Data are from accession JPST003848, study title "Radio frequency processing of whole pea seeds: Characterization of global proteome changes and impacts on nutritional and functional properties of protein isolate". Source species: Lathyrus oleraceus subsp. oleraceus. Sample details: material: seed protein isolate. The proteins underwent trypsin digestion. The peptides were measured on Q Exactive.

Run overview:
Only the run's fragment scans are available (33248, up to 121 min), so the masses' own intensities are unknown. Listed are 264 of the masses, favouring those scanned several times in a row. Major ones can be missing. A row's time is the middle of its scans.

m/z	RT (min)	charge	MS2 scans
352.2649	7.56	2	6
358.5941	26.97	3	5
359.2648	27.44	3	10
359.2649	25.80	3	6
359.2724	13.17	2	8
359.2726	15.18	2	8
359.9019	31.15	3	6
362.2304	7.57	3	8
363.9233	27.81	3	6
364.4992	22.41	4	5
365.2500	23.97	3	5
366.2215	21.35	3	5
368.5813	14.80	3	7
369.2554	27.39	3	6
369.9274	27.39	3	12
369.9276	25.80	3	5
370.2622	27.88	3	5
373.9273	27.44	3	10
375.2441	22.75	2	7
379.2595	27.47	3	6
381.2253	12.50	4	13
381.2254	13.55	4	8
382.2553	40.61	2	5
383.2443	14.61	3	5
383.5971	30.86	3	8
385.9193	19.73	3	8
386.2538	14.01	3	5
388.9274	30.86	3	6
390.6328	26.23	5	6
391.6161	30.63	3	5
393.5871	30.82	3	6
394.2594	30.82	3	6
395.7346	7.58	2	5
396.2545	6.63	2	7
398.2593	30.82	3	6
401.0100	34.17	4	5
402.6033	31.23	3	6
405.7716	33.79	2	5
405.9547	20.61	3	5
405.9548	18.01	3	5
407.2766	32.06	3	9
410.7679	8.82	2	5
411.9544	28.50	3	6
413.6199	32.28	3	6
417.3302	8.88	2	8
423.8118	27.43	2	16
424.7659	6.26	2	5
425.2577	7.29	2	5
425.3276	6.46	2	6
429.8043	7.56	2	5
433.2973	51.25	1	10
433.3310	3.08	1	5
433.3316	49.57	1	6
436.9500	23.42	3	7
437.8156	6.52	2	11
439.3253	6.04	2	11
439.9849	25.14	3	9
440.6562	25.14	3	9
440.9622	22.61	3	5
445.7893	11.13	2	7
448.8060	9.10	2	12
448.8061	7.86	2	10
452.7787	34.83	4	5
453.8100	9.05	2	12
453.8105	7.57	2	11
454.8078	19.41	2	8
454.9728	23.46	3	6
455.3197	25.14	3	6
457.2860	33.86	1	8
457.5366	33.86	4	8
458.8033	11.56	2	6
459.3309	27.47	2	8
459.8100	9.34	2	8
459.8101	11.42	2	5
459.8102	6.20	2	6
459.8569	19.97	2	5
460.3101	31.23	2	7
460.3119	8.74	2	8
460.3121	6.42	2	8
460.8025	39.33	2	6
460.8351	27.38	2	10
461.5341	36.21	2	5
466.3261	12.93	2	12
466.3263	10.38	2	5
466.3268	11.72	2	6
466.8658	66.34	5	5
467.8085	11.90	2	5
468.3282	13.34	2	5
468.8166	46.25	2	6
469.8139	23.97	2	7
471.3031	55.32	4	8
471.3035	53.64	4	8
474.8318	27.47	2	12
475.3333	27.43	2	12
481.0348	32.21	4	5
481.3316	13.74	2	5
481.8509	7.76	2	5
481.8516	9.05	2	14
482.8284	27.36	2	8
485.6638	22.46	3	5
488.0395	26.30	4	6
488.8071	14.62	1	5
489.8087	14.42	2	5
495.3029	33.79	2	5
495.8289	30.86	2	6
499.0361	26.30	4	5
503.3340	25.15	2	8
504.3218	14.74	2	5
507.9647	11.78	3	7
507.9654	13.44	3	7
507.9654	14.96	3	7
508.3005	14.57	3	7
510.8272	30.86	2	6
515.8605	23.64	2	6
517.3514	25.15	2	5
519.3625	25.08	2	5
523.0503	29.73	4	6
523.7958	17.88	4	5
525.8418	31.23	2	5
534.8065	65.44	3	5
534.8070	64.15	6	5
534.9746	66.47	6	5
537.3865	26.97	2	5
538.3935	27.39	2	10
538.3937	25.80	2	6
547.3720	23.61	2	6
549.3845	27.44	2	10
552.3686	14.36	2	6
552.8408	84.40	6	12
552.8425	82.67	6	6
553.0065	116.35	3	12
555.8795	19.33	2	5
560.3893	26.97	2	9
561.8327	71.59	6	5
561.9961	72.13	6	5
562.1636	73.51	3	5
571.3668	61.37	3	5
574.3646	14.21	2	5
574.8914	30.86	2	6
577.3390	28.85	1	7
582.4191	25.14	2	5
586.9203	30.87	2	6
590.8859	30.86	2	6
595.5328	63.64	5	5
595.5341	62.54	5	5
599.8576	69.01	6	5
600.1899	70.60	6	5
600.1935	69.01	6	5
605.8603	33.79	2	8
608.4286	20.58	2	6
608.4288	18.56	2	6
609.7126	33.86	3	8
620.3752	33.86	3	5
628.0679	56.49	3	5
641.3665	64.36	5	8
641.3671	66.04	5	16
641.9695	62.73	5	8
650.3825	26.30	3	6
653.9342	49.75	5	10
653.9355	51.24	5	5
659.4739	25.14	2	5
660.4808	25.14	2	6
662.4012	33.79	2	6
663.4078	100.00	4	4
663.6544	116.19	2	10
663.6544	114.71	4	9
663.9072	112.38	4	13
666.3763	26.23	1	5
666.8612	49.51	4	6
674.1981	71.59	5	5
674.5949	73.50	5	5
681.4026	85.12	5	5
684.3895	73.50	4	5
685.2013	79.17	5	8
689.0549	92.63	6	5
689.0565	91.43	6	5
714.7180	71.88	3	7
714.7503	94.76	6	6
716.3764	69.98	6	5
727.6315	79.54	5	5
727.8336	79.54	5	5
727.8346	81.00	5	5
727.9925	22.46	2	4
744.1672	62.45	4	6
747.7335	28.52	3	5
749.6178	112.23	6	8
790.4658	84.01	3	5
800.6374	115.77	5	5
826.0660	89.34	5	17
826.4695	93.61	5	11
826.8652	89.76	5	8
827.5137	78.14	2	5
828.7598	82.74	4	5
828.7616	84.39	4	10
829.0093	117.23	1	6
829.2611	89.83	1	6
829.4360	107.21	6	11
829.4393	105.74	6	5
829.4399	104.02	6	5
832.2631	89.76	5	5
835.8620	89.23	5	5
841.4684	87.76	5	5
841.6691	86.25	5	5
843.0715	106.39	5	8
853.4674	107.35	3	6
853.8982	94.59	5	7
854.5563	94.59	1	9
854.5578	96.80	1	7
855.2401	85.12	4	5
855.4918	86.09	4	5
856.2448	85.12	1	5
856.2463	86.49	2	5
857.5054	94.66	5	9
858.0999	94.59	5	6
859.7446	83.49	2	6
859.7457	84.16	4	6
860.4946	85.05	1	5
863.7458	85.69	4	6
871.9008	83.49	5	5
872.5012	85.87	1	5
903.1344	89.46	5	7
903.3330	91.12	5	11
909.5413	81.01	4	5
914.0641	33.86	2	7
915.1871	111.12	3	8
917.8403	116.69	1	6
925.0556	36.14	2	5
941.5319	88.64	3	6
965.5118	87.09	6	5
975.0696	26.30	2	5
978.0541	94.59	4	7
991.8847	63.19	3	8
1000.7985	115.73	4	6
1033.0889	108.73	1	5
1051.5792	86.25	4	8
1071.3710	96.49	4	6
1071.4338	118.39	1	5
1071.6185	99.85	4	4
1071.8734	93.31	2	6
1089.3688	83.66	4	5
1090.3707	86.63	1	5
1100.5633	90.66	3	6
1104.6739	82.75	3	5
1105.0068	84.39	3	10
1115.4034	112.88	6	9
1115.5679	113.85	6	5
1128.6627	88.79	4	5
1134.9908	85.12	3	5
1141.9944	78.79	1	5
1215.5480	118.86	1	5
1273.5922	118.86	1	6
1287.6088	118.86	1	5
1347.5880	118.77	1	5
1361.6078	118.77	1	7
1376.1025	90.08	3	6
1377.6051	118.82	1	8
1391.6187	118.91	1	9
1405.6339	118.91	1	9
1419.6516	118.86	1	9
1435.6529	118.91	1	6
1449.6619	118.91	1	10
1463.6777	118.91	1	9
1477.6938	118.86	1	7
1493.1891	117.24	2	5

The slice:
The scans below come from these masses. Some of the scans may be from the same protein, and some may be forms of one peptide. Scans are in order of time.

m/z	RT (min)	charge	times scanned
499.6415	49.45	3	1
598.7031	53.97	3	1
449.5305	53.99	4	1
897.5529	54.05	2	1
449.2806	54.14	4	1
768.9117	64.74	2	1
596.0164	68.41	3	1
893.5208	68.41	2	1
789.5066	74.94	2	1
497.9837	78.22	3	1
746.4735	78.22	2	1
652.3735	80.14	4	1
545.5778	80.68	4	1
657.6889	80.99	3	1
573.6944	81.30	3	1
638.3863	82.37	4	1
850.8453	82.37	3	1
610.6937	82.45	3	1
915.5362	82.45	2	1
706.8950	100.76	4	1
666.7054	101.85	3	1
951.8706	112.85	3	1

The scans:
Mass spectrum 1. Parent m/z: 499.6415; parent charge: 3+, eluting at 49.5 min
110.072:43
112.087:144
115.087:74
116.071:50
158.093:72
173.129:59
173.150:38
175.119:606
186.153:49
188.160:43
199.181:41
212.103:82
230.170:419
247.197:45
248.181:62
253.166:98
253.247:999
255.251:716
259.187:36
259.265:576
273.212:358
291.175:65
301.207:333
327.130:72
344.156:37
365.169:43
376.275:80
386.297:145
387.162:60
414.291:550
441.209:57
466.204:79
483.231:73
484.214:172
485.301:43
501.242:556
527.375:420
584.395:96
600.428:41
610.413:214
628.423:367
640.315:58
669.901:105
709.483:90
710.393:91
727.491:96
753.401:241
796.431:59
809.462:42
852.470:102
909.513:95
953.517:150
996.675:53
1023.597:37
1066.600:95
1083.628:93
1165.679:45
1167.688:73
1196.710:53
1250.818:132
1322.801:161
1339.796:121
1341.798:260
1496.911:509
Best candidate: (+229.16)-ALLVGAGHRFAR
Confidence: 0.30
Fragment ions: 110.07 -> imm H; 112.09 -> imm R-NH3; 158.09 -> y1-NH3; 175.12 -> y1; 230.17 -> tag ion; 273.21 -> a1; 301.21 -> b1; 386.30 -> a2; 414.29 -> b2; 527.38 -> b3; 1066.60 -> y10-NH3; 1196.71 -> y11; 1322.80 -> b11; 1496.91 -> precursor

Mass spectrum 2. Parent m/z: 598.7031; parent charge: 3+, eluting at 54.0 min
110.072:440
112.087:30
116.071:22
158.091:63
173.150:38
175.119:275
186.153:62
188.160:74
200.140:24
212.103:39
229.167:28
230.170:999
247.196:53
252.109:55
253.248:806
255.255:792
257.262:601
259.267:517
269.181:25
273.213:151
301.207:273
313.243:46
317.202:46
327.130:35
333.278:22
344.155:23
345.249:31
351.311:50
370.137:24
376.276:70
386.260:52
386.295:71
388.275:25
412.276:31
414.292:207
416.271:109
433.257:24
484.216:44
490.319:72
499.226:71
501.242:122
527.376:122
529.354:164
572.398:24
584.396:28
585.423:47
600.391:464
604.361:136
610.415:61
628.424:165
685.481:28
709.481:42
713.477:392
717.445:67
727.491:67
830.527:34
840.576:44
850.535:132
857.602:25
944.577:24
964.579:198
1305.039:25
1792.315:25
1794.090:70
Best candidate: (+229.16)-SVIALHNLINNK(+229.16)
Confidence: 0.99
Fragment ions: 110.07 -> imm H; 230.17 -> tag ion; 317.20 -> b1; 376.28 -> y1; 388.28 -> a2; 416.27 -> b2; 490.32 -> y2; 529.35 -> b3; 572.40 -> a4; 600.39 -> b4; 604.36 -> y3; 685.48 -> a5; 713.48 -> b5; 717.45 -> y4; 830.53 -> y5; 850.54 -> b6; 944.58 -> y6; 964.58 -> b7; 1794.09 -> precursor

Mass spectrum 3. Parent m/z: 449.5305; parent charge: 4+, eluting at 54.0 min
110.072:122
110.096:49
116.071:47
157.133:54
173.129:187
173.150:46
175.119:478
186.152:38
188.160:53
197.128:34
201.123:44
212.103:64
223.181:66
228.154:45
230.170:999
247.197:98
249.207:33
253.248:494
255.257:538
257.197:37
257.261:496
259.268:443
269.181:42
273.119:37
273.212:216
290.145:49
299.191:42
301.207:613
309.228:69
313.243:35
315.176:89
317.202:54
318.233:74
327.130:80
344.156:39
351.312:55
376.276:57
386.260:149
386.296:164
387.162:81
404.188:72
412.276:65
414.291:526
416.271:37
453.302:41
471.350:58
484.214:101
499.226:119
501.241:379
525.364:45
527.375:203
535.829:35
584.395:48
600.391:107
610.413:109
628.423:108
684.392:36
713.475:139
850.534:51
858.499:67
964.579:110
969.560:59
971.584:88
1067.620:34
Best candidate: (+229.16)-SVIALHNLINNK(+229.16) isolated at M+1
Confidence: 0.65
Fragment ions: 110.07 -> imm H; 230.17 -> tag ion; 317.20 -> b1; 376.28 -> y1; 416.27 -> b2; 600.39 -> b4; 713.48 -> b5; 850.53 -> b6; 964.58 -> b7

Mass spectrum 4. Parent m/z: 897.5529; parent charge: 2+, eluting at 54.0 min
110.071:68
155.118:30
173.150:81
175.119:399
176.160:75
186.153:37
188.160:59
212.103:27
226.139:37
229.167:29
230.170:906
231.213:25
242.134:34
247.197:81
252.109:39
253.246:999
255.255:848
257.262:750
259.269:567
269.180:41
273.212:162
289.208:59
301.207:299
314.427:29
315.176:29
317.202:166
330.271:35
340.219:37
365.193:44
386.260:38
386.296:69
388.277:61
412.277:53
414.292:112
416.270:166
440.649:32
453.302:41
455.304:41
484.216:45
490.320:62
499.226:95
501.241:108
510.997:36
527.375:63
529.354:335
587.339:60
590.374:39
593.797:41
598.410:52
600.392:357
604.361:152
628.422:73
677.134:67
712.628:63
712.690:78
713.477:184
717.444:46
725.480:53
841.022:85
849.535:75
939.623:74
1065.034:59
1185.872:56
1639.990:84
The same neutral mass as scan 2, at another charge and at about the same time. The peaks in common include that scan's b1, b2, b3, b4, b5, y2, y3 and y4.
Best candidate: (+229.16)-SVIALHNLINNK(+229.16)
Confidence: 0.99
Fragment ions: 110.07 -> imm H; 230.17 -> tag ion; 289.21 -> a1; 317.20 -> b1; 388.28 -> a2; 416.27 -> b2; 490.32 -> y2; 529.35 -> b3; 587.34 -> y3-NH3; 600.39 -> b4; 604.36 -> y3; 713.48 -> b5; 717.44 -> y4

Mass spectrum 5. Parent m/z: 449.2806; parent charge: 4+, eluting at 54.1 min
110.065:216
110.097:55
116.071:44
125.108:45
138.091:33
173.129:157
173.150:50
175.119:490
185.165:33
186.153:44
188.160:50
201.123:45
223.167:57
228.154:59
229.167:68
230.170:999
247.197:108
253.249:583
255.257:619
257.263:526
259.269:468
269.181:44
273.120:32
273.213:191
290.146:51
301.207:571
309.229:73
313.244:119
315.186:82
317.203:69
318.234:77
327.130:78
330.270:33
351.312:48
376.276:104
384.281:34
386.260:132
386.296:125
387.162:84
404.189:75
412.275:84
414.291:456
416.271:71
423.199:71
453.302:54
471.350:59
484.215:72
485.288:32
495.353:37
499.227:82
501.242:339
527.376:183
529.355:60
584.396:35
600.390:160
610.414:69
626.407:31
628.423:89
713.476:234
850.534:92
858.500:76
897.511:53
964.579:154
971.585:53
Same neutral mass as scan 4, in a different charge state and at about the same time. Recurring here: scan 4's b1, b2, b3, b4 and b5.
Best candidate: (+229.16)-SVIALHNLINNK(+229.16)
Confidence: 0.90
Fragment ions: 230.17 -> tag ion; 317.20 -> b1; 376.28 -> y1; 416.27 -> b2; 529.36 -> b3; 600.39 -> b4; 713.48 -> b5; 850.53 -> b6; 964.58 -> b7

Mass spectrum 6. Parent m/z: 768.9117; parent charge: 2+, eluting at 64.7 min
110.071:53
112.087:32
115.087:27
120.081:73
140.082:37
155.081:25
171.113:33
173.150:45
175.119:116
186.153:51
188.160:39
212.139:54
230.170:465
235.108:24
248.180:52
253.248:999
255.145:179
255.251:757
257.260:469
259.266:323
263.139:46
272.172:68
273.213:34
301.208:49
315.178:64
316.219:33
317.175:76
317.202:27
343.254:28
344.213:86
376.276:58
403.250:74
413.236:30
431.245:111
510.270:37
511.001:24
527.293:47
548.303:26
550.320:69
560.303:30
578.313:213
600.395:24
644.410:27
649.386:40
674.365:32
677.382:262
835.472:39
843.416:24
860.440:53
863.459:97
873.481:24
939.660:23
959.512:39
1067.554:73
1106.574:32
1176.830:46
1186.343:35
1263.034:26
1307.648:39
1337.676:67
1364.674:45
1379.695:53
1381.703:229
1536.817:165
Best candidate: (+229.16)-NSFVWFGPTPR
Confidence: 0.99
Fragment ions: 112.09 -> imm R-NH3; 120.08 -> imm F; 175.12 -> y1; 230.17 -> tag ion; 255.15 -> y2-NH3; 272.17 -> y2; 316.22 -> a1; 344.21 -> b1; 403.25 -> a2; 413.24 -> b2-H2O; 431.25 -> b2; 510.27 -> y5-NH3; 527.29 -> y5; 550.32 -> a3; 560.30 -> b3-H2O; 578.31 -> b3; 649.39 -> a4; 674.37 -> y6; 677.38 -> b4; 835.47 -> a5; 843.42 -> y7-NH3; 860.44 -> y7; 863.46 -> b5; 959.51 -> y8; 1067.55 -> b7; 1106.57 -> y9; 1536.82 -> precursor

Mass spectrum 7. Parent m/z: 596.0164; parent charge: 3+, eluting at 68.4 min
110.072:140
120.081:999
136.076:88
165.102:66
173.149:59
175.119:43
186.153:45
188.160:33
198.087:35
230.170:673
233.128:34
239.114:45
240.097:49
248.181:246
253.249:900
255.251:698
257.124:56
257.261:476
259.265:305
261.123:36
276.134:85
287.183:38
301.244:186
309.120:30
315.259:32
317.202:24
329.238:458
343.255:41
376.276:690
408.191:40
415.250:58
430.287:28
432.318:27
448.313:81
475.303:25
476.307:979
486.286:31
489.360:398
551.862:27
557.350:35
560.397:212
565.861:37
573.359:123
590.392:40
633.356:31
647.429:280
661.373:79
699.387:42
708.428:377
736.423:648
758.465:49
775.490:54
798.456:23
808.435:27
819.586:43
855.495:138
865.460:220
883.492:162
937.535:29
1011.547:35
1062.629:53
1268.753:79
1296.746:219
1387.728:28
Best candidate: (+229.16)-VFPYFQQSALK(+229.16)
Confidence: 0.99
Fragment ions: 120.08 -> imm F; 136.08 -> imm Y; 230.17 -> tag ion; 233.13 -> int(PY-CO); 257.12 -> int(QQ); 261.12 -> int(PY); 276.13 -> int(FQ); 301.24 -> a1; 329.24 -> b1; 376.28 -> y1; 408.19 -> int(FPY); 448.31 -> a2; 476.31 -> b2; 489.36 -> y2; 560.40 -> y3; 573.36 -> b3; 647.43 -> y4; 708.43 -> a4; 736.42 -> b4; 758.47 -> y5-NH3; 775.49 -> y5; 855.50 -> a5; 883.49 -> b5; 1011.55 -> b6

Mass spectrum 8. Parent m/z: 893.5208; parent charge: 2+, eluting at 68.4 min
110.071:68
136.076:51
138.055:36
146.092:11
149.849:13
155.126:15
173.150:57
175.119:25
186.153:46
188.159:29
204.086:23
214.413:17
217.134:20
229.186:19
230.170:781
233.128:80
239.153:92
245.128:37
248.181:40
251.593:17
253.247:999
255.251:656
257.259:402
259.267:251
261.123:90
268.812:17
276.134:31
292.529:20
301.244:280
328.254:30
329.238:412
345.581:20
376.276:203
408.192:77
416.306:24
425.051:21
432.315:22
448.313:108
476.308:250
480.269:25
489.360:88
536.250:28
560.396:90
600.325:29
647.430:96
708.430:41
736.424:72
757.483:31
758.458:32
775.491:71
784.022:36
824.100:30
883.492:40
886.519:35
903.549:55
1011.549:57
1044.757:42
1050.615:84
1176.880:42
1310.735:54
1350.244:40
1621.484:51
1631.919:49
The same neutral mass as scan 7, at another charge and at about the same time. Shared peaks include scan 7's b4, b5, b6, y1, y2, y3, y4 and y5.
Best candidate: (+229.16)-VFPYFQQSALK(+229.16)
Confidence: 0.99
Fragment ions: 136.08 -> imm Y; 230.17 -> tag ion; 301.24 -> a1; 329.24 -> b1; 376.28 -> y1; 408.19 -> int(FPY); 448.31 -> a2; 476.31 -> b2; 489.36 -> y2; 536.25 -> int(PYFQ); 560.40 -> y3; 647.43 -> y4; 708.43 -> a4; 736.42 -> b4; 757.48 -> y5-H2O; 758.46 -> y5-NH3; 775.49 -> y5; 883.49 -> b5; 886.52 -> y6-NH3; 903.55 -> y6; 1011.55 -> b6; 1050.62 -> y7; 1310.74 -> y9

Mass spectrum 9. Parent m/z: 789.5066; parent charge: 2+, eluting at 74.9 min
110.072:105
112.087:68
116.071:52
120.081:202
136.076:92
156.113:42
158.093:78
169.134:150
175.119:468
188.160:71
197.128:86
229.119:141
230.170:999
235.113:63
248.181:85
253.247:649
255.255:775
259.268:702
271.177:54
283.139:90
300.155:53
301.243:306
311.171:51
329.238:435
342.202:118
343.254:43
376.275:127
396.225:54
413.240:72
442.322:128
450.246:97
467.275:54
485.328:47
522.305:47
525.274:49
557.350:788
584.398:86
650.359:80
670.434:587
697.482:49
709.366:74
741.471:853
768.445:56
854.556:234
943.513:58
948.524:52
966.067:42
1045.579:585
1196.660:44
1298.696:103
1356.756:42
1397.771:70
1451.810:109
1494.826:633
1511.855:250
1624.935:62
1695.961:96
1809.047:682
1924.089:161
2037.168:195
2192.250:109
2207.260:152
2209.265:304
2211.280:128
Best candidate: (+229.16)-VVGVLLGSTFK(+229.16)
Confidence: 0.90
Fragment ions: 120.08 -> imm F; 230.17 -> tag ion; 301.24 -> a1; 329.24 -> b1; 376.28 -> y1; 485.33 -> b3; 584.40 -> b4; 697.48 -> b5; 768.45 -> y5

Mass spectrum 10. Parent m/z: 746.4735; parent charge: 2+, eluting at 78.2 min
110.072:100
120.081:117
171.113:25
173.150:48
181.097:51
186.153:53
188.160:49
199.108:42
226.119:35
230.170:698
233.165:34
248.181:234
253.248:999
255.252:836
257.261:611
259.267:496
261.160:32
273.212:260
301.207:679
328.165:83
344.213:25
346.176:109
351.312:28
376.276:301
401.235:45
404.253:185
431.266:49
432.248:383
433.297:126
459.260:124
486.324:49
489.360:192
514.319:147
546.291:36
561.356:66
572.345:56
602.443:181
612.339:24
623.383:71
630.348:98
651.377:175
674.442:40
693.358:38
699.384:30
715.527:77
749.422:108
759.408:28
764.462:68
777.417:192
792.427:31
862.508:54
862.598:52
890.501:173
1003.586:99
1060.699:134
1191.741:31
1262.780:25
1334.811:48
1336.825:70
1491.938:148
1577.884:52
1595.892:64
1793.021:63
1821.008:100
Best candidate: (+229.16)-AMPTFLLLK(+229.16)
Confidence: 0.75
Other contenders: (+229.16)-AMPTFILIK(+229.16) - 0.25
I/L variants: identical fragment masses.
Fragment ions under the best match: 120.08 -> imm F; 230.17 -> tag ion; 273.21 -> a1; 301.21 -> b1; 328.17 -> int(PTF-H2O); 346.18 -> int(PTF); 376.28 -> y1; 404.25 -> a2; 432.25 -> b2; 459.26 -> int(PTFL); 489.36 -> y2; 572.35 -> int(PTFLL); 602.44 -> y3; 612.34 -> b4-H2O; 630.35 -> b4; 715.53 -> y4; 749.42 -> a5; 759.41 -> b5-H2O; 777.42 -> b5; 862.51 -> a6; 862.60 -> y5; 890.50 -> b6; 1003.59 -> b7; 1060.70 -> y7; 1191.74 -> y8; 1491.94 -> precursor

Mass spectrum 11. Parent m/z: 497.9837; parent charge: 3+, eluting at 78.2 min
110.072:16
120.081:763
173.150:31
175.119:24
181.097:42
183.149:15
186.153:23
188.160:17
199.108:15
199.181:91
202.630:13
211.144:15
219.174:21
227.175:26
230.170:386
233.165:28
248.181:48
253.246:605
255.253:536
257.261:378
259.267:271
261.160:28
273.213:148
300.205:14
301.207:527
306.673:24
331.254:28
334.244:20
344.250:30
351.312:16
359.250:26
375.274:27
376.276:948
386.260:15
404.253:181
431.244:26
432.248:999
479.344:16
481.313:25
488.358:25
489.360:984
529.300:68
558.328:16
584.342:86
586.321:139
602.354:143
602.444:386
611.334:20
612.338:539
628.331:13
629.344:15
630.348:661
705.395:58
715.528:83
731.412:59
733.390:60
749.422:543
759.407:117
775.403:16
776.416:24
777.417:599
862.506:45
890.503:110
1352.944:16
Best candidate: (+229.16)-AMPTFLLLK(+229.16)
Confidence: 0.75
Other contenders: (+229.16)-AMPTFILIK(+229.16) - 0.25
I/L variants: identical fragment masses.
Fragment ions under the best match: 120.08 -> imm F; 181.10 -> int(PT-H2O); 199.11 -> int(PT); 199.18 -> int(LL-CO); 227.18 -> int(LL); 230.17 -> tag ion; 233.17 -> int(FL-CO); 261.16 -> int(FL); 273.21 -> a1; 301.21 -> b1; 359.25 -> y1-NH3; 376.28 -> y1; 404.25 -> a2; 432.25 -> b2; 489.36 -> y2; 529.30 -> b3; 602.35 -> a4; 602.44 -> y3; 612.34 -> b4-H2O; 630.35 -> b4; 715.53 -> y4; 749.42 -> a5; 759.41 -> b5-H2O; 777.42 -> b5; 862.51 -> a6; 890.50 -> b6

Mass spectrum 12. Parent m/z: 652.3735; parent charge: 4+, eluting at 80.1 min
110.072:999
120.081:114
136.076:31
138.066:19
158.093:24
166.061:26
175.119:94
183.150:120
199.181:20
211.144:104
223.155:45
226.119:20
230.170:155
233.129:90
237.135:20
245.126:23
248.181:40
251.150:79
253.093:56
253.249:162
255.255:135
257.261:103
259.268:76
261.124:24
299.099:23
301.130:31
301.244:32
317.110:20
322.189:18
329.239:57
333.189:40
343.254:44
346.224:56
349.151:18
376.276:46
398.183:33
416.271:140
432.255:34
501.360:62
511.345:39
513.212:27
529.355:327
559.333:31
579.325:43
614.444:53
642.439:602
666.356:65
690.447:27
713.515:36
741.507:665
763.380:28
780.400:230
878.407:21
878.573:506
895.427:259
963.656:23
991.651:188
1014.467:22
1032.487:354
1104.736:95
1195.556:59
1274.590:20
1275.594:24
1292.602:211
Best candidate: (+229.16)-VSLLVHLLPLPYHDNSFVASR
Confidence: 0.99
Fragment ions: 110.07 -> imm H; 120.08 -> imm F; 136.08 -> imm Y; 158.09 -> y1-NH3; 175.12 -> y1; 183.15 -> int(LP-CO); 211.14 -> int(LP); 223.16 -> int(HL-CO); 230.17 -> tag ion; 233.13 -> int(PY-CO); 237.14 -> int(VH); 245.13 -> y2-NH3; 251.15 -> int(HL); 253.09 -> int(HD); 261.12 -> int(PY); 299.10 -> int(DNS-H2O); 301.13 -> int(YH); 301.24 -> a1; 317.11 -> int(DNS); 329.24 -> b1; 333.19 -> y3; 349.15 -> int(NSF); 398.18 -> int(PYH); 416.27 -> b2; 432.26 -> y4; 501.36 -> a3; 511.35 -> b3-H2O; 513.21 -> int(PYHD); 529.36 -> b3; 579.33 -> y5; 614.44 -> a4; 642.44 -> b4; 666.36 -> y6; 713.52 -> a5; 741.51 -> b5; 763.38 -> y7-NH3; 780.40 -> y7; 878.41 -> y8-NH3; 878.57 -> b6; 895.43 -> y8; 963.66 -> a7; 991.65 -> b7; 1014.47 -> y9-H2O; 1032.49 -> y9; 1104.74 -> b8; 1195.56 -> y10; 1274.59 -> y11-H2O; 1275.59 -> y11-H2O isotope; 1292.60 -> y11

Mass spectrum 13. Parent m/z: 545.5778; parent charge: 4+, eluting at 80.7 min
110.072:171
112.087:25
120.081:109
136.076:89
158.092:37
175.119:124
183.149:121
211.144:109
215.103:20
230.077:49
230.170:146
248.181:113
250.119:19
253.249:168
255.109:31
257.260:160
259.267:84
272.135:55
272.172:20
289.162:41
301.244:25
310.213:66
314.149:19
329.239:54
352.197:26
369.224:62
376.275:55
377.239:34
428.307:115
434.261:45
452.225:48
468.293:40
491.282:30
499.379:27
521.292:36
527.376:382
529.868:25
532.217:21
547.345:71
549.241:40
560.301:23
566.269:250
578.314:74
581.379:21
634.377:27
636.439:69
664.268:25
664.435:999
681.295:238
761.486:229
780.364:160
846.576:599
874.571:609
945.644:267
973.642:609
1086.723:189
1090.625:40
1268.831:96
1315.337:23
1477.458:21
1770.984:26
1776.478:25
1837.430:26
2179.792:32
Best candidate: (+229.16)-VVVHPLVLLSIVDNYNR
Confidence: 0.99
Fragment ions: 110.07 -> imm H; 112.09 -> imm R-NH3; 136.08 -> imm Y; 158.09 -> y1-NH3; 175.12 -> y1; 183.15 -> int(PL-CO); 211.14 -> int(PL); 215.10 -> int(VD); 230.08 -> int(DN); 230.17 -> tag ion; 272.14 -> y2-NH3; 289.16 -> y2; 301.24 -> a1; 310.21 -> int(PLV); 329.24 -> b1; 428.31 -> b2; 452.23 -> y3; 499.38 -> a3; 527.38 -> b3; 549.24 -> y4-NH3; 566.27 -> y4; 636.44 -> a4; 664.27 -> y5-NH3; 664.44 -> b4; 681.30 -> y5; 761.49 -> b5; 780.36 -> y6; 846.58 -> a6; 874.57 -> b6; 945.64 -> a7; 973.64 -> b7; 1086.72 -> b8; 1268.83 -> b10-H2O

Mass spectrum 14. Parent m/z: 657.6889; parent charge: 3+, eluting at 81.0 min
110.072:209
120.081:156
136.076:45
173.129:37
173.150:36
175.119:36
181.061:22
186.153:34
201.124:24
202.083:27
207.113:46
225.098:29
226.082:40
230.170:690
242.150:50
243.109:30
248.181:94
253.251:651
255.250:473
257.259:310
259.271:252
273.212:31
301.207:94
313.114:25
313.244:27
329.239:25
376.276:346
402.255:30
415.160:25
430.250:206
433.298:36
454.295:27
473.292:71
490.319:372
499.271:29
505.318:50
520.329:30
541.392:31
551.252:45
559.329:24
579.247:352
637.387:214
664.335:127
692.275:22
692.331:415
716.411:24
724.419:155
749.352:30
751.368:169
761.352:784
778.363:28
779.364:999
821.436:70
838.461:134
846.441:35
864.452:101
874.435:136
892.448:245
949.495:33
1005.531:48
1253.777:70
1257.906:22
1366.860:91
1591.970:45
Best candidate: [+229.1629]-AEC[+45.9877]LSILQNSFNK[+229.1629]
Confidence: 0.90
Fragment ions: 120.08 -> imm F; 173.13 -> int(LS-CO); 201.12 -> int(LS); 202.08 -> int(NS); 230.17 -> tag ion; 242.15 -> int(LQ); 243.11 -> int(QN); 273.21 -> a1; 301.21 -> b1; 376.28 -> y1; 402.26 -> a2; 430.25 -> b2; 473.29 -> y2-NH3; 490.32 -> y2; 551.25 -> a3; 579.25 -> b3; 637.39 -> y3; 664.34 -> a4; 692.33 -> b4; 724.42 -> y4; 751.37 -> a5; 761.35 -> b5-H2O; 779.36 -> b5; 821.44 -> y5-NH3; 838.46 -> y5; 864.45 -> a6; 874.44 -> b6-H2O; 892.45 -> b6; 949.50 -> y6-NH3; 1005.53 -> b7

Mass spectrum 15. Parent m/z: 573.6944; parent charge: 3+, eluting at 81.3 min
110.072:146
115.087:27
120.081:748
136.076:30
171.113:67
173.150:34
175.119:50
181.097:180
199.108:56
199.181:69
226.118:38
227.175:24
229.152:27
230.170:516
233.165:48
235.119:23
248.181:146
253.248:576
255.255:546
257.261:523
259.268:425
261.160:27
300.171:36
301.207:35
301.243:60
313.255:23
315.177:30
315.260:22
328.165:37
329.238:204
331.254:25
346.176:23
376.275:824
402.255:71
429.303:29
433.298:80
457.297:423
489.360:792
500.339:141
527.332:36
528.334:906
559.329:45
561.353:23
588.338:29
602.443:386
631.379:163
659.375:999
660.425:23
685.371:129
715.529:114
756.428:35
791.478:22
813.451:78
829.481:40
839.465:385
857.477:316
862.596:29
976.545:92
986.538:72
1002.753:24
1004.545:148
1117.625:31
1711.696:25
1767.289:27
Best candidate: (+229.16)-VQAMPTFLLLK(+229.16)
Confidence: 0.75
Other contenders: (+229.16)-VQAMPTFILIK(+229.16) - 0.25
I/L variants: identical fragment masses.
Fragment ions under the best match: 120.08 -> imm F; 171.11 -> int(PT-CO); 181.10 -> int(PT-H2O); 199.11 -> int(PT); 199.18 -> int(LL-CO); 227.18 -> int(LL); 230.17 -> tag ion; 233.17 -> int(FL-CO); 261.16 -> int(FL); 301.24 -> a1; 328.17 -> int(PTF-H2O); 329.24 -> b1; 346.18 -> int(PTF); 376.28 -> y1; 429.30 -> a2; 457.30 -> b2; 489.36 -> y2; 500.34 -> a3; 528.33 -> b3; 602.44 -> y3; 631.38 -> a4; 659.38 -> b4; 715.53 -> y4; 756.43 -> b5; 829.48 -> a6; 839.47 -> b6-H2O; 857.48 -> b6; 862.60 -> y5; 976.55 -> a7; 986.54 -> b7-H2O; 1004.55 -> b7; 1117.63 -> b8

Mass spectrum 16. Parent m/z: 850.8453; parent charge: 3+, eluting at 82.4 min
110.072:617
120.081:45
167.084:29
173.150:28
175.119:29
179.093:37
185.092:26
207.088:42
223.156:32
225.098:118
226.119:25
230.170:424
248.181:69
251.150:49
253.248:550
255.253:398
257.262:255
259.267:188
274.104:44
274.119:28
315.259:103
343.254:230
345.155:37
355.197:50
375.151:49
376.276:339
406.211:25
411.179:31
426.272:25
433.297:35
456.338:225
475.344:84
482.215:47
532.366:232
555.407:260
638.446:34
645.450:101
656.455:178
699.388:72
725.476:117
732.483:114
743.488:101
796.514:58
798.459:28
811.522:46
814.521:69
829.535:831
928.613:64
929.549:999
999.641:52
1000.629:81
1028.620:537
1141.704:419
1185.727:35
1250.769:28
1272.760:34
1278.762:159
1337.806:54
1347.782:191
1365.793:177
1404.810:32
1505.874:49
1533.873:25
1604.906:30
Best candidate: (+229.16)-IIVTSADVLHSWAVPSLGVK(+229.16)
Confidence: 0.99
Fragment ions: 110.07 -> imm H; 185.09 -> int(PS); 207.09 -> int(HS-H2O); 223.16 -> int(LH-CO); 225.10 -> int(HS); 230.17 -> tag ion; 251.15 -> int(LH); 274.10 -> int(SAD); 274.12 -> int(SW); 315.26 -> a1; 343.25 -> b1; 345.16 -> int(SWA); 355.20 -> int(AVPS); 375.15 -> int(TSAD); 376.28 -> y1; 411.18 -> int(HSW); 456.34 -> b2; 475.34 -> y2; 482.22 -> int(HSWA); 532.37 -> y3; 555.41 -> b3; 638.45 -> b4-H2O; 645.45 -> y4; 656.46 -> b4; 725.48 -> b5-H2O; 732.48 -> y5; 743.49 -> b5; 796.51 -> b6-H2O; 811.52 -> y6-H2O; 814.52 -> b6; 829.54 -> y6; 929.55 -> b7; 999.64 -> y8; 1000.63 -> a8; 1028.62 -> b8; 1141.70 -> b9; 1185.73 -> y9; 1250.77 -> a10; 1272.76 -> y10; 1278.76 -> b10; 1337.81 -> a11; 1347.78 -> b11-H2O; 1365.79 -> b11; 1505.87 -> y12-NH3; 1533.87 -> b12-H2O; 1604.91 -> b13-H2O

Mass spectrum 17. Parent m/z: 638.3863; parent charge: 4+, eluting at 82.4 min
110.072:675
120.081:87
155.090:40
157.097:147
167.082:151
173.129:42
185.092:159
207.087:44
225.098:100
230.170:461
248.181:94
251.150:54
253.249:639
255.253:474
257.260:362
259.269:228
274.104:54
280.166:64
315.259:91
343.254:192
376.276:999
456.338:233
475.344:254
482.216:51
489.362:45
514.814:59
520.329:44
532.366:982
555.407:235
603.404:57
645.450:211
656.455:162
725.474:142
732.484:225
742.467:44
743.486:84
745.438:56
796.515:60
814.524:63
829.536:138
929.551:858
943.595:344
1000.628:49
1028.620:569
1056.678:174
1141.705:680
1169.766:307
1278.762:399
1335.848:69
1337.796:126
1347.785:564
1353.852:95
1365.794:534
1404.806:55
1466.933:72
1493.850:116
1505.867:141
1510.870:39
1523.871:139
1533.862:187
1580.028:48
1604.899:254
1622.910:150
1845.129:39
Same neutral mass as scan 16, at another charge and at about the same time. Shared peaks include that scan's b10, b11, y1, y2, y3, y4, y5 and y6.
Best candidate: (+229.16)-IIVTSADVLHSWAVPSLGVK(+229.16)
Confidence: 0.99
Fragment ions: 110.07 -> imm H; 157.10 -> int(GV); 167.08 -> int(PS-H2O); 185.09 -> int(PS); 207.09 -> int(HS-H2O); 225.10 -> int(HS); 230.17 -> tag ion; 251.15 -> int(LH); 274.10 -> int(SAD); 315.26 -> a1; 343.25 -> b1; 376.28 -> y1; 456.34 -> b2; 475.34 -> y2; 482.22 -> int(HSWA); 532.37 -> y3; 555.41 -> b3; 645.45 -> y4; 656.46 -> b4; 725.47 -> b5-H2O; 732.48 -> y5; 743.49 -> b5; 796.52 -> b6-H2O; 814.52 -> b6; 829.54 -> y6; 929.55 -> b7; 1000.63 -> a8; 1028.62 -> b8; 1141.71 -> b9; 1278.76 -> b10; 1337.80 -> a11; 1347.79 -> b11-H2O; 1365.79 -> b11; 1505.87 -> y12-NH3; 1533.86 -> b12-H2O; 1604.90 -> b13-H2O; 1622.91 -> b13

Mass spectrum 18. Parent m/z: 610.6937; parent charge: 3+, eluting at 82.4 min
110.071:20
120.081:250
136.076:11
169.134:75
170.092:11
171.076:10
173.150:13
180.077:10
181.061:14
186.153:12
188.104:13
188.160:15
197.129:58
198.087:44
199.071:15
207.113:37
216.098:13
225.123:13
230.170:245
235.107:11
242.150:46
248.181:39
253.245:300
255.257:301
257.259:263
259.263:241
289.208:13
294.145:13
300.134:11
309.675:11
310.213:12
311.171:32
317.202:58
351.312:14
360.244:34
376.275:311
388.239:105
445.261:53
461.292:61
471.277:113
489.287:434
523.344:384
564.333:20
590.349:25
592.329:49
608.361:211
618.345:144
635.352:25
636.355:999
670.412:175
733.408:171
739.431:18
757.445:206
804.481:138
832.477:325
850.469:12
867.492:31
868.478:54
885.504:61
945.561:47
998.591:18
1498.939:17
Best candidate: (+229.16)-SATFPVLQSFFK(+229.16)
Confidence: 0.99
Fragment ions: 120.08 -> imm F; 169.13 -> int(PV-CO); 188.10 -> int(QS-CO); 197.13 -> int(PV); 198.09 -> int(QS-H2O); 207.11 -> int(SF-CO); 216.10 -> int(QS); 230.17 -> tag ion; 235.11 -> int(SF); 242.15 -> int(LQ); 289.21 -> a1; 310.21 -> int(PVL); 317.20 -> b1; 360.24 -> a2; 376.28 -> y1; 388.24 -> b2; 461.29 -> a3; 471.28 -> b3-H2O; 489.29 -> b3; 523.34 -> y2; 608.36 -> a4; 618.35 -> b4-H2O; 636.36 -> b4; 670.41 -> y3; 733.41 -> b5; 739.43 -> y4-H2O; 757.45 -> y4; 804.48 -> a6; 832.48 -> b6; 867.49 -> y5-H2O; 868.48 -> y5-NH3; 885.50 -> y5; 945.56 -> b7; 998.59 -> y6

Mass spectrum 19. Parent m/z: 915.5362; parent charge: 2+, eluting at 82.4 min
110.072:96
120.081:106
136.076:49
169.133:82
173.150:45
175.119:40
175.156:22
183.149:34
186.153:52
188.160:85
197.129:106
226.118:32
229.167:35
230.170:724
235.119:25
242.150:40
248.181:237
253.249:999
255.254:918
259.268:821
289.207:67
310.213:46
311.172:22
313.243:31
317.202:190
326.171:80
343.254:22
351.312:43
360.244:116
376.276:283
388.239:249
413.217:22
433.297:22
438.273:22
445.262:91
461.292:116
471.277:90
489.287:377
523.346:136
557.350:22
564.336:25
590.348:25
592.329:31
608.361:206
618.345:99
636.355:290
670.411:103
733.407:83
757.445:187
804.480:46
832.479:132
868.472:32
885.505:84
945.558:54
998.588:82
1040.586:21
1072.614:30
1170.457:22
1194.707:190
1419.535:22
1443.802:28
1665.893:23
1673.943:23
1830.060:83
Same neutral mass as scan 18, in a different charge state and at about the same time. The peaks in common include scan 18's b6, b7, y1, y2, y3, y4, y5 and y6.
Best candidate: (+229.16)-SATFPVLQSFFK(+229.16)
Confidence: 0.99
Fragment ions: 120.08 -> imm F; 230.17 -> tag ion; 289.21 -> a1; 310.21 -> int(PVL); 317.20 -> b1; 360.24 -> a2; 376.28 -> y1; 388.24 -> b2; 438.27 -> int(PVLQ); 461.29 -> a3; 471.28 -> b3-H2O; 489.29 -> b3; 523.35 -> y2; 608.36 -> a4; 618.35 -> b4-H2O; 636.36 -> b4; 670.41 -> y3; 733.41 -> b5; 757.45 -> y4; 804.48 -> a6; 832.48 -> b6; 868.47 -> y5-NH3; 885.51 -> y5; 945.56 -> b7; 998.59 -> y6; 1194.71 -> y8; 1830.06 -> precursor

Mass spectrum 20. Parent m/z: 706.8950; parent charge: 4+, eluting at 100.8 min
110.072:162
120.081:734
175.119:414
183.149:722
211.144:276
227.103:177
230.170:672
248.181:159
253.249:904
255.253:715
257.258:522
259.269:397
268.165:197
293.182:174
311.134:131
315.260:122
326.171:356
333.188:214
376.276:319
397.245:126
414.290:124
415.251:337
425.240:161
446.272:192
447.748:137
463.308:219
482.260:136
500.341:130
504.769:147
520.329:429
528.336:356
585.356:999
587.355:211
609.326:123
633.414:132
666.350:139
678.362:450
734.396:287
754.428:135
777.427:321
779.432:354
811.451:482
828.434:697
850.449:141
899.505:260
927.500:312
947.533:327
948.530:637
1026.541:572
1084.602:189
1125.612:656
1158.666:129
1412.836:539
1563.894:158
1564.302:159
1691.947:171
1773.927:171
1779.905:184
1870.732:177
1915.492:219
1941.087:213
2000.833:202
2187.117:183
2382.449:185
Best candidate: (+229.16)-ANIGPETNVLIMGAGPIGLVTMLSAR
Confidence: 0.90
Fragment ions: 175.12 -> y1; 230.17 -> tag ion; 268.17 -> int(IGP); 333.19 -> y3; 415.25 -> b2; 446.27 -> y4; 500.34 -> a3; 528.34 -> b3; 585.36 -> b4; 678.36 -> y6; 777.43 -> y7; 811.45 -> b6; 947.53 -> y9; 948.53 -> y19-NH3 2+; 1026.54 -> b8; 1125.61 -> b9

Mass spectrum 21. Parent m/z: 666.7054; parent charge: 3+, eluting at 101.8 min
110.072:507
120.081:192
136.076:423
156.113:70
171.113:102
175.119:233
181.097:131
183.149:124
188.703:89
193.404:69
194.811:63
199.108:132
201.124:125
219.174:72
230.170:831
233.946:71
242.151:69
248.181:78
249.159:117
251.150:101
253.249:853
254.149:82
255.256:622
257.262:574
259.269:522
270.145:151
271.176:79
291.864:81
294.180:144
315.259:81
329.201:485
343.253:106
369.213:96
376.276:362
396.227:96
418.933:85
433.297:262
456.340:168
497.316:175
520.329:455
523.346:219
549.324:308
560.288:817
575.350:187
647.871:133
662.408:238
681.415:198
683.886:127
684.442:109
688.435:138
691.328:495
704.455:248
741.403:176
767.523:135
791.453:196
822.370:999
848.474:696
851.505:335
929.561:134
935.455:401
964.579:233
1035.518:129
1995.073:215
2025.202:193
Best candidate: (+229.16)-TNDMMLVIYLSSLIR
Confidence: 0.99
Fragment ions: 136.08 -> imm Y; 175.12 -> y1; 230.17 -> tag ion; 271.18 -> y2-NH3; 560.29 -> b3; 575.35 -> y5; 688.44 -> y6; 691.33 -> b4; 822.37 -> b5; 851.51 -> y7; 935.46 -> b6; 964.58 -> y8

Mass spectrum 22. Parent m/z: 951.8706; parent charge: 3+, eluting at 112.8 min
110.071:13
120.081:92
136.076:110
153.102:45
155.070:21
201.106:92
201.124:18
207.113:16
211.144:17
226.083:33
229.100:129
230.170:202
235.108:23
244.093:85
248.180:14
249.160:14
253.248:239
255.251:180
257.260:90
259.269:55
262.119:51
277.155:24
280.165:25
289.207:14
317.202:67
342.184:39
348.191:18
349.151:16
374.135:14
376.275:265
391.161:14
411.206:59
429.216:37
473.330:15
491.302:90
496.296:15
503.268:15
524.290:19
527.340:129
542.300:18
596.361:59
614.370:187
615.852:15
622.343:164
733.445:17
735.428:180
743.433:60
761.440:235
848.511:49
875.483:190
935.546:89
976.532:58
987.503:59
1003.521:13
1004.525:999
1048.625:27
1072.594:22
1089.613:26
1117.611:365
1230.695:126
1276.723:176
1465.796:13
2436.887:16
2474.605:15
Best candidate: (+229.16)-SPLSFNEIIYALPMLSILMDK(+229.16)
Confidence: 0.99
Fragment ions: 120.08 -> imm F; 136.08 -> imm Y; 201.11 -> int(PM-CO); 201.12 -> int(LS); 207.11 -> int(SF-CO); 211.14 -> int(PL); 226.08 -> int(NE-H2O); 229.10 -> int(PM); 230.17 -> tag ion; 235.11 -> int(SF); 244.09 -> int(NE); 249.16 -> int(IY-CO); 262.12 -> int(FN); 277.16 -> int(IY); 289.21 -> a1; 317.20 -> b1; 342.18 -> int(LPM); 348.19 -> int(LSF); 349.15 -> int(SFN); 376.28 -> y1; 391.16 -> int(FNE); 429.22 -> int(PMLS); 491.30 -> y2; 527.34 -> b3; 542.30 -> int(PMLSI); 596.36 -> b4-H2O; 614.37 -> b4; 622.34 -> y3; 733.45 -> a5; 735.43 -> y4; 743.43 -> b5-H2O; 761.44 -> b5; 848.51 -> y5; 875.48 -> b6; 935.55 -> y6; 976.53 -> a7; 987.50 -> b7-NH3; 1004.53 -> b7; 1048.63 -> y7; 1089.61 -> a8; 1117.61 -> b8; 1230.70 -> b9; 1276.72 -> y9

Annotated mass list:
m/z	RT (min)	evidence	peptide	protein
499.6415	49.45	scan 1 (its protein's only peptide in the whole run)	(+229.16)-ALLVGAGHRFAR (only a guess)	START domain-containing protein (A0A9D5BDQ7), if the peptide is right (rests on one peptide)
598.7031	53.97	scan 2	(+229.16)-SVIALHNLINNK(+229.16)	26S proteasome non-ATPase regulatory subunit 7 A (A0A9D4YBK0)
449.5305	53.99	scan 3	(+229.16)-SVIALHNLINNK(+229.16) isolated at M+1 (uncertain)	26S proteasome non-ATPase regulatory subunit 7 A (A0A9D4YBK0), if the peptide is right
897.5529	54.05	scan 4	(+229.16)-SVIALHNLINNK(+229.16)	26S proteasome non-ATPase regulatory subunit 7 A (A0A9D4YBK0)
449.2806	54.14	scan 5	(+229.16)-SVIALHNLINNK(+229.16)	26S proteasome non-ATPase regulatory subunit 7 A (A0A9D4YBK0)
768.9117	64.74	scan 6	(+229.16)-NSFVWFGPTPR	Uncharacterized protein (A0A9D5BB22)
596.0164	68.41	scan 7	(+229.16)-VFPYFQQSALK(+229.16)	Uncharacterized protein (A0A9D5BB22)
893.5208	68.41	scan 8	(+229.16)-VFPYFQQSALK(+229.16)	Uncharacterized protein (A0A9D5BB22)
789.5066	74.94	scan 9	(+229.16)-VVGVLLGSTFK(+229.16)	a variant or close relative of 26S proteasome non-ATPase regulatory subunit 7 A (A0A9D4YBK0)
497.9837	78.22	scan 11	(+229.16)-AMPTFLLLK(+229.16) (I or L uncertain)	Thioredoxin h (Q8GUR8)
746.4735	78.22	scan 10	(+229.16)-AMPTFLLLK(+229.16) (I or L uncertain)	Thioredoxin h (Q8GUR8)
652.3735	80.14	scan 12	(+229.16)-VSLLVHLLPLPYHDNSFVASR	Thioredoxin-like fold domain-containing protein (A0A9D4VMF1)
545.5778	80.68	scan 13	(+229.16)-VVVHPLVLLSIVDNYNR	26S proteasome non-ATPase regulatory subunit 7 A (A0A9D4YBK0)
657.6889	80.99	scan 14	[+229.1629]-AEC[+45.9877]LSILQNSFNK[+229.1629]	leucine--tRNA ligase (A0A9D5AIW8)
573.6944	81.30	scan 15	(+229.16)-VQAMPTFLLLK(+229.16) (I or L uncertain)	Thioredoxin h (Q8GUR8)
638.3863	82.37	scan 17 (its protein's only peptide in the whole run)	(+229.16)-IIVTSADVLHSWAVPSLGVK(+229.16)	COX2 (rests on one peptide)
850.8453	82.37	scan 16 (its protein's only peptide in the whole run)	(+229.16)-IIVTSADVLHSWAVPSLGVK(+229.16)	COX2 (rests on one peptide)
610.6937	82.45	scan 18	(+229.16)-SATFPVLQSFFK(+229.16)	Thioredoxin-like fold domain-containing protein (A0A9D4VMF1)
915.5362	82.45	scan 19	(+229.16)-SATFPVLQSFFK(+229.16)	Thioredoxin-like fold domain-containing protein (A0A9D4VMF1)
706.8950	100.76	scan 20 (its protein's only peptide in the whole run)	(+229.16)-ANIGPETNVLIMGAGPIGLVTMLSAR	Enoyl reductase (ER) domain-containing protein (A0A9D5BJB5) (rests on one peptide)
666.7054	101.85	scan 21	(+229.16)-TNDMMLVIYLSSLIR	26S proteasome non-ATPase regulatory subunit 7 A (A0A9D4YBK0)
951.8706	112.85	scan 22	(+229.16)-SPLSFNEIIYALPMLSILMDK(+229.16)	leucine--tRNA ligase (A0A9D5AIW8)

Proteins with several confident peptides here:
- Scans 2, 4, 5, 9, 13 and 21: 4 peptides of 26S proteasome non-ATPase regulatory subunit 7 A (KIW84_021159, A0A9D4YBK0) or of its close relatives. Scan 3 may belong here too.
- Scans 6, 7 and 8: 2 peptides of Uncharacterized protein (KIW84_010071, A0A9D5BB22). These scans cover residues 80-90 and 94-104 of its 246 residues.
- Scans 10, 11 and 15: 2 peptides of Thioredoxin h (Q8GUR8). These scans cover residues 95-105 of its 130 residues.
- Scans 12, 18 and 19: 2 peptides of Thioredoxin-like fold domain-containing protein (KIW84_072061, A0A9D4VMF1). These scans cover residues 81-101 and 112-123 of its 225 residues.
- Scans 14 and 22: 2 peptides of leucine--tRNA ligase (KIW84_054755, A0A9D5AIW8). These scans cover residues 399-419 and 986-998 of its 1121 residues.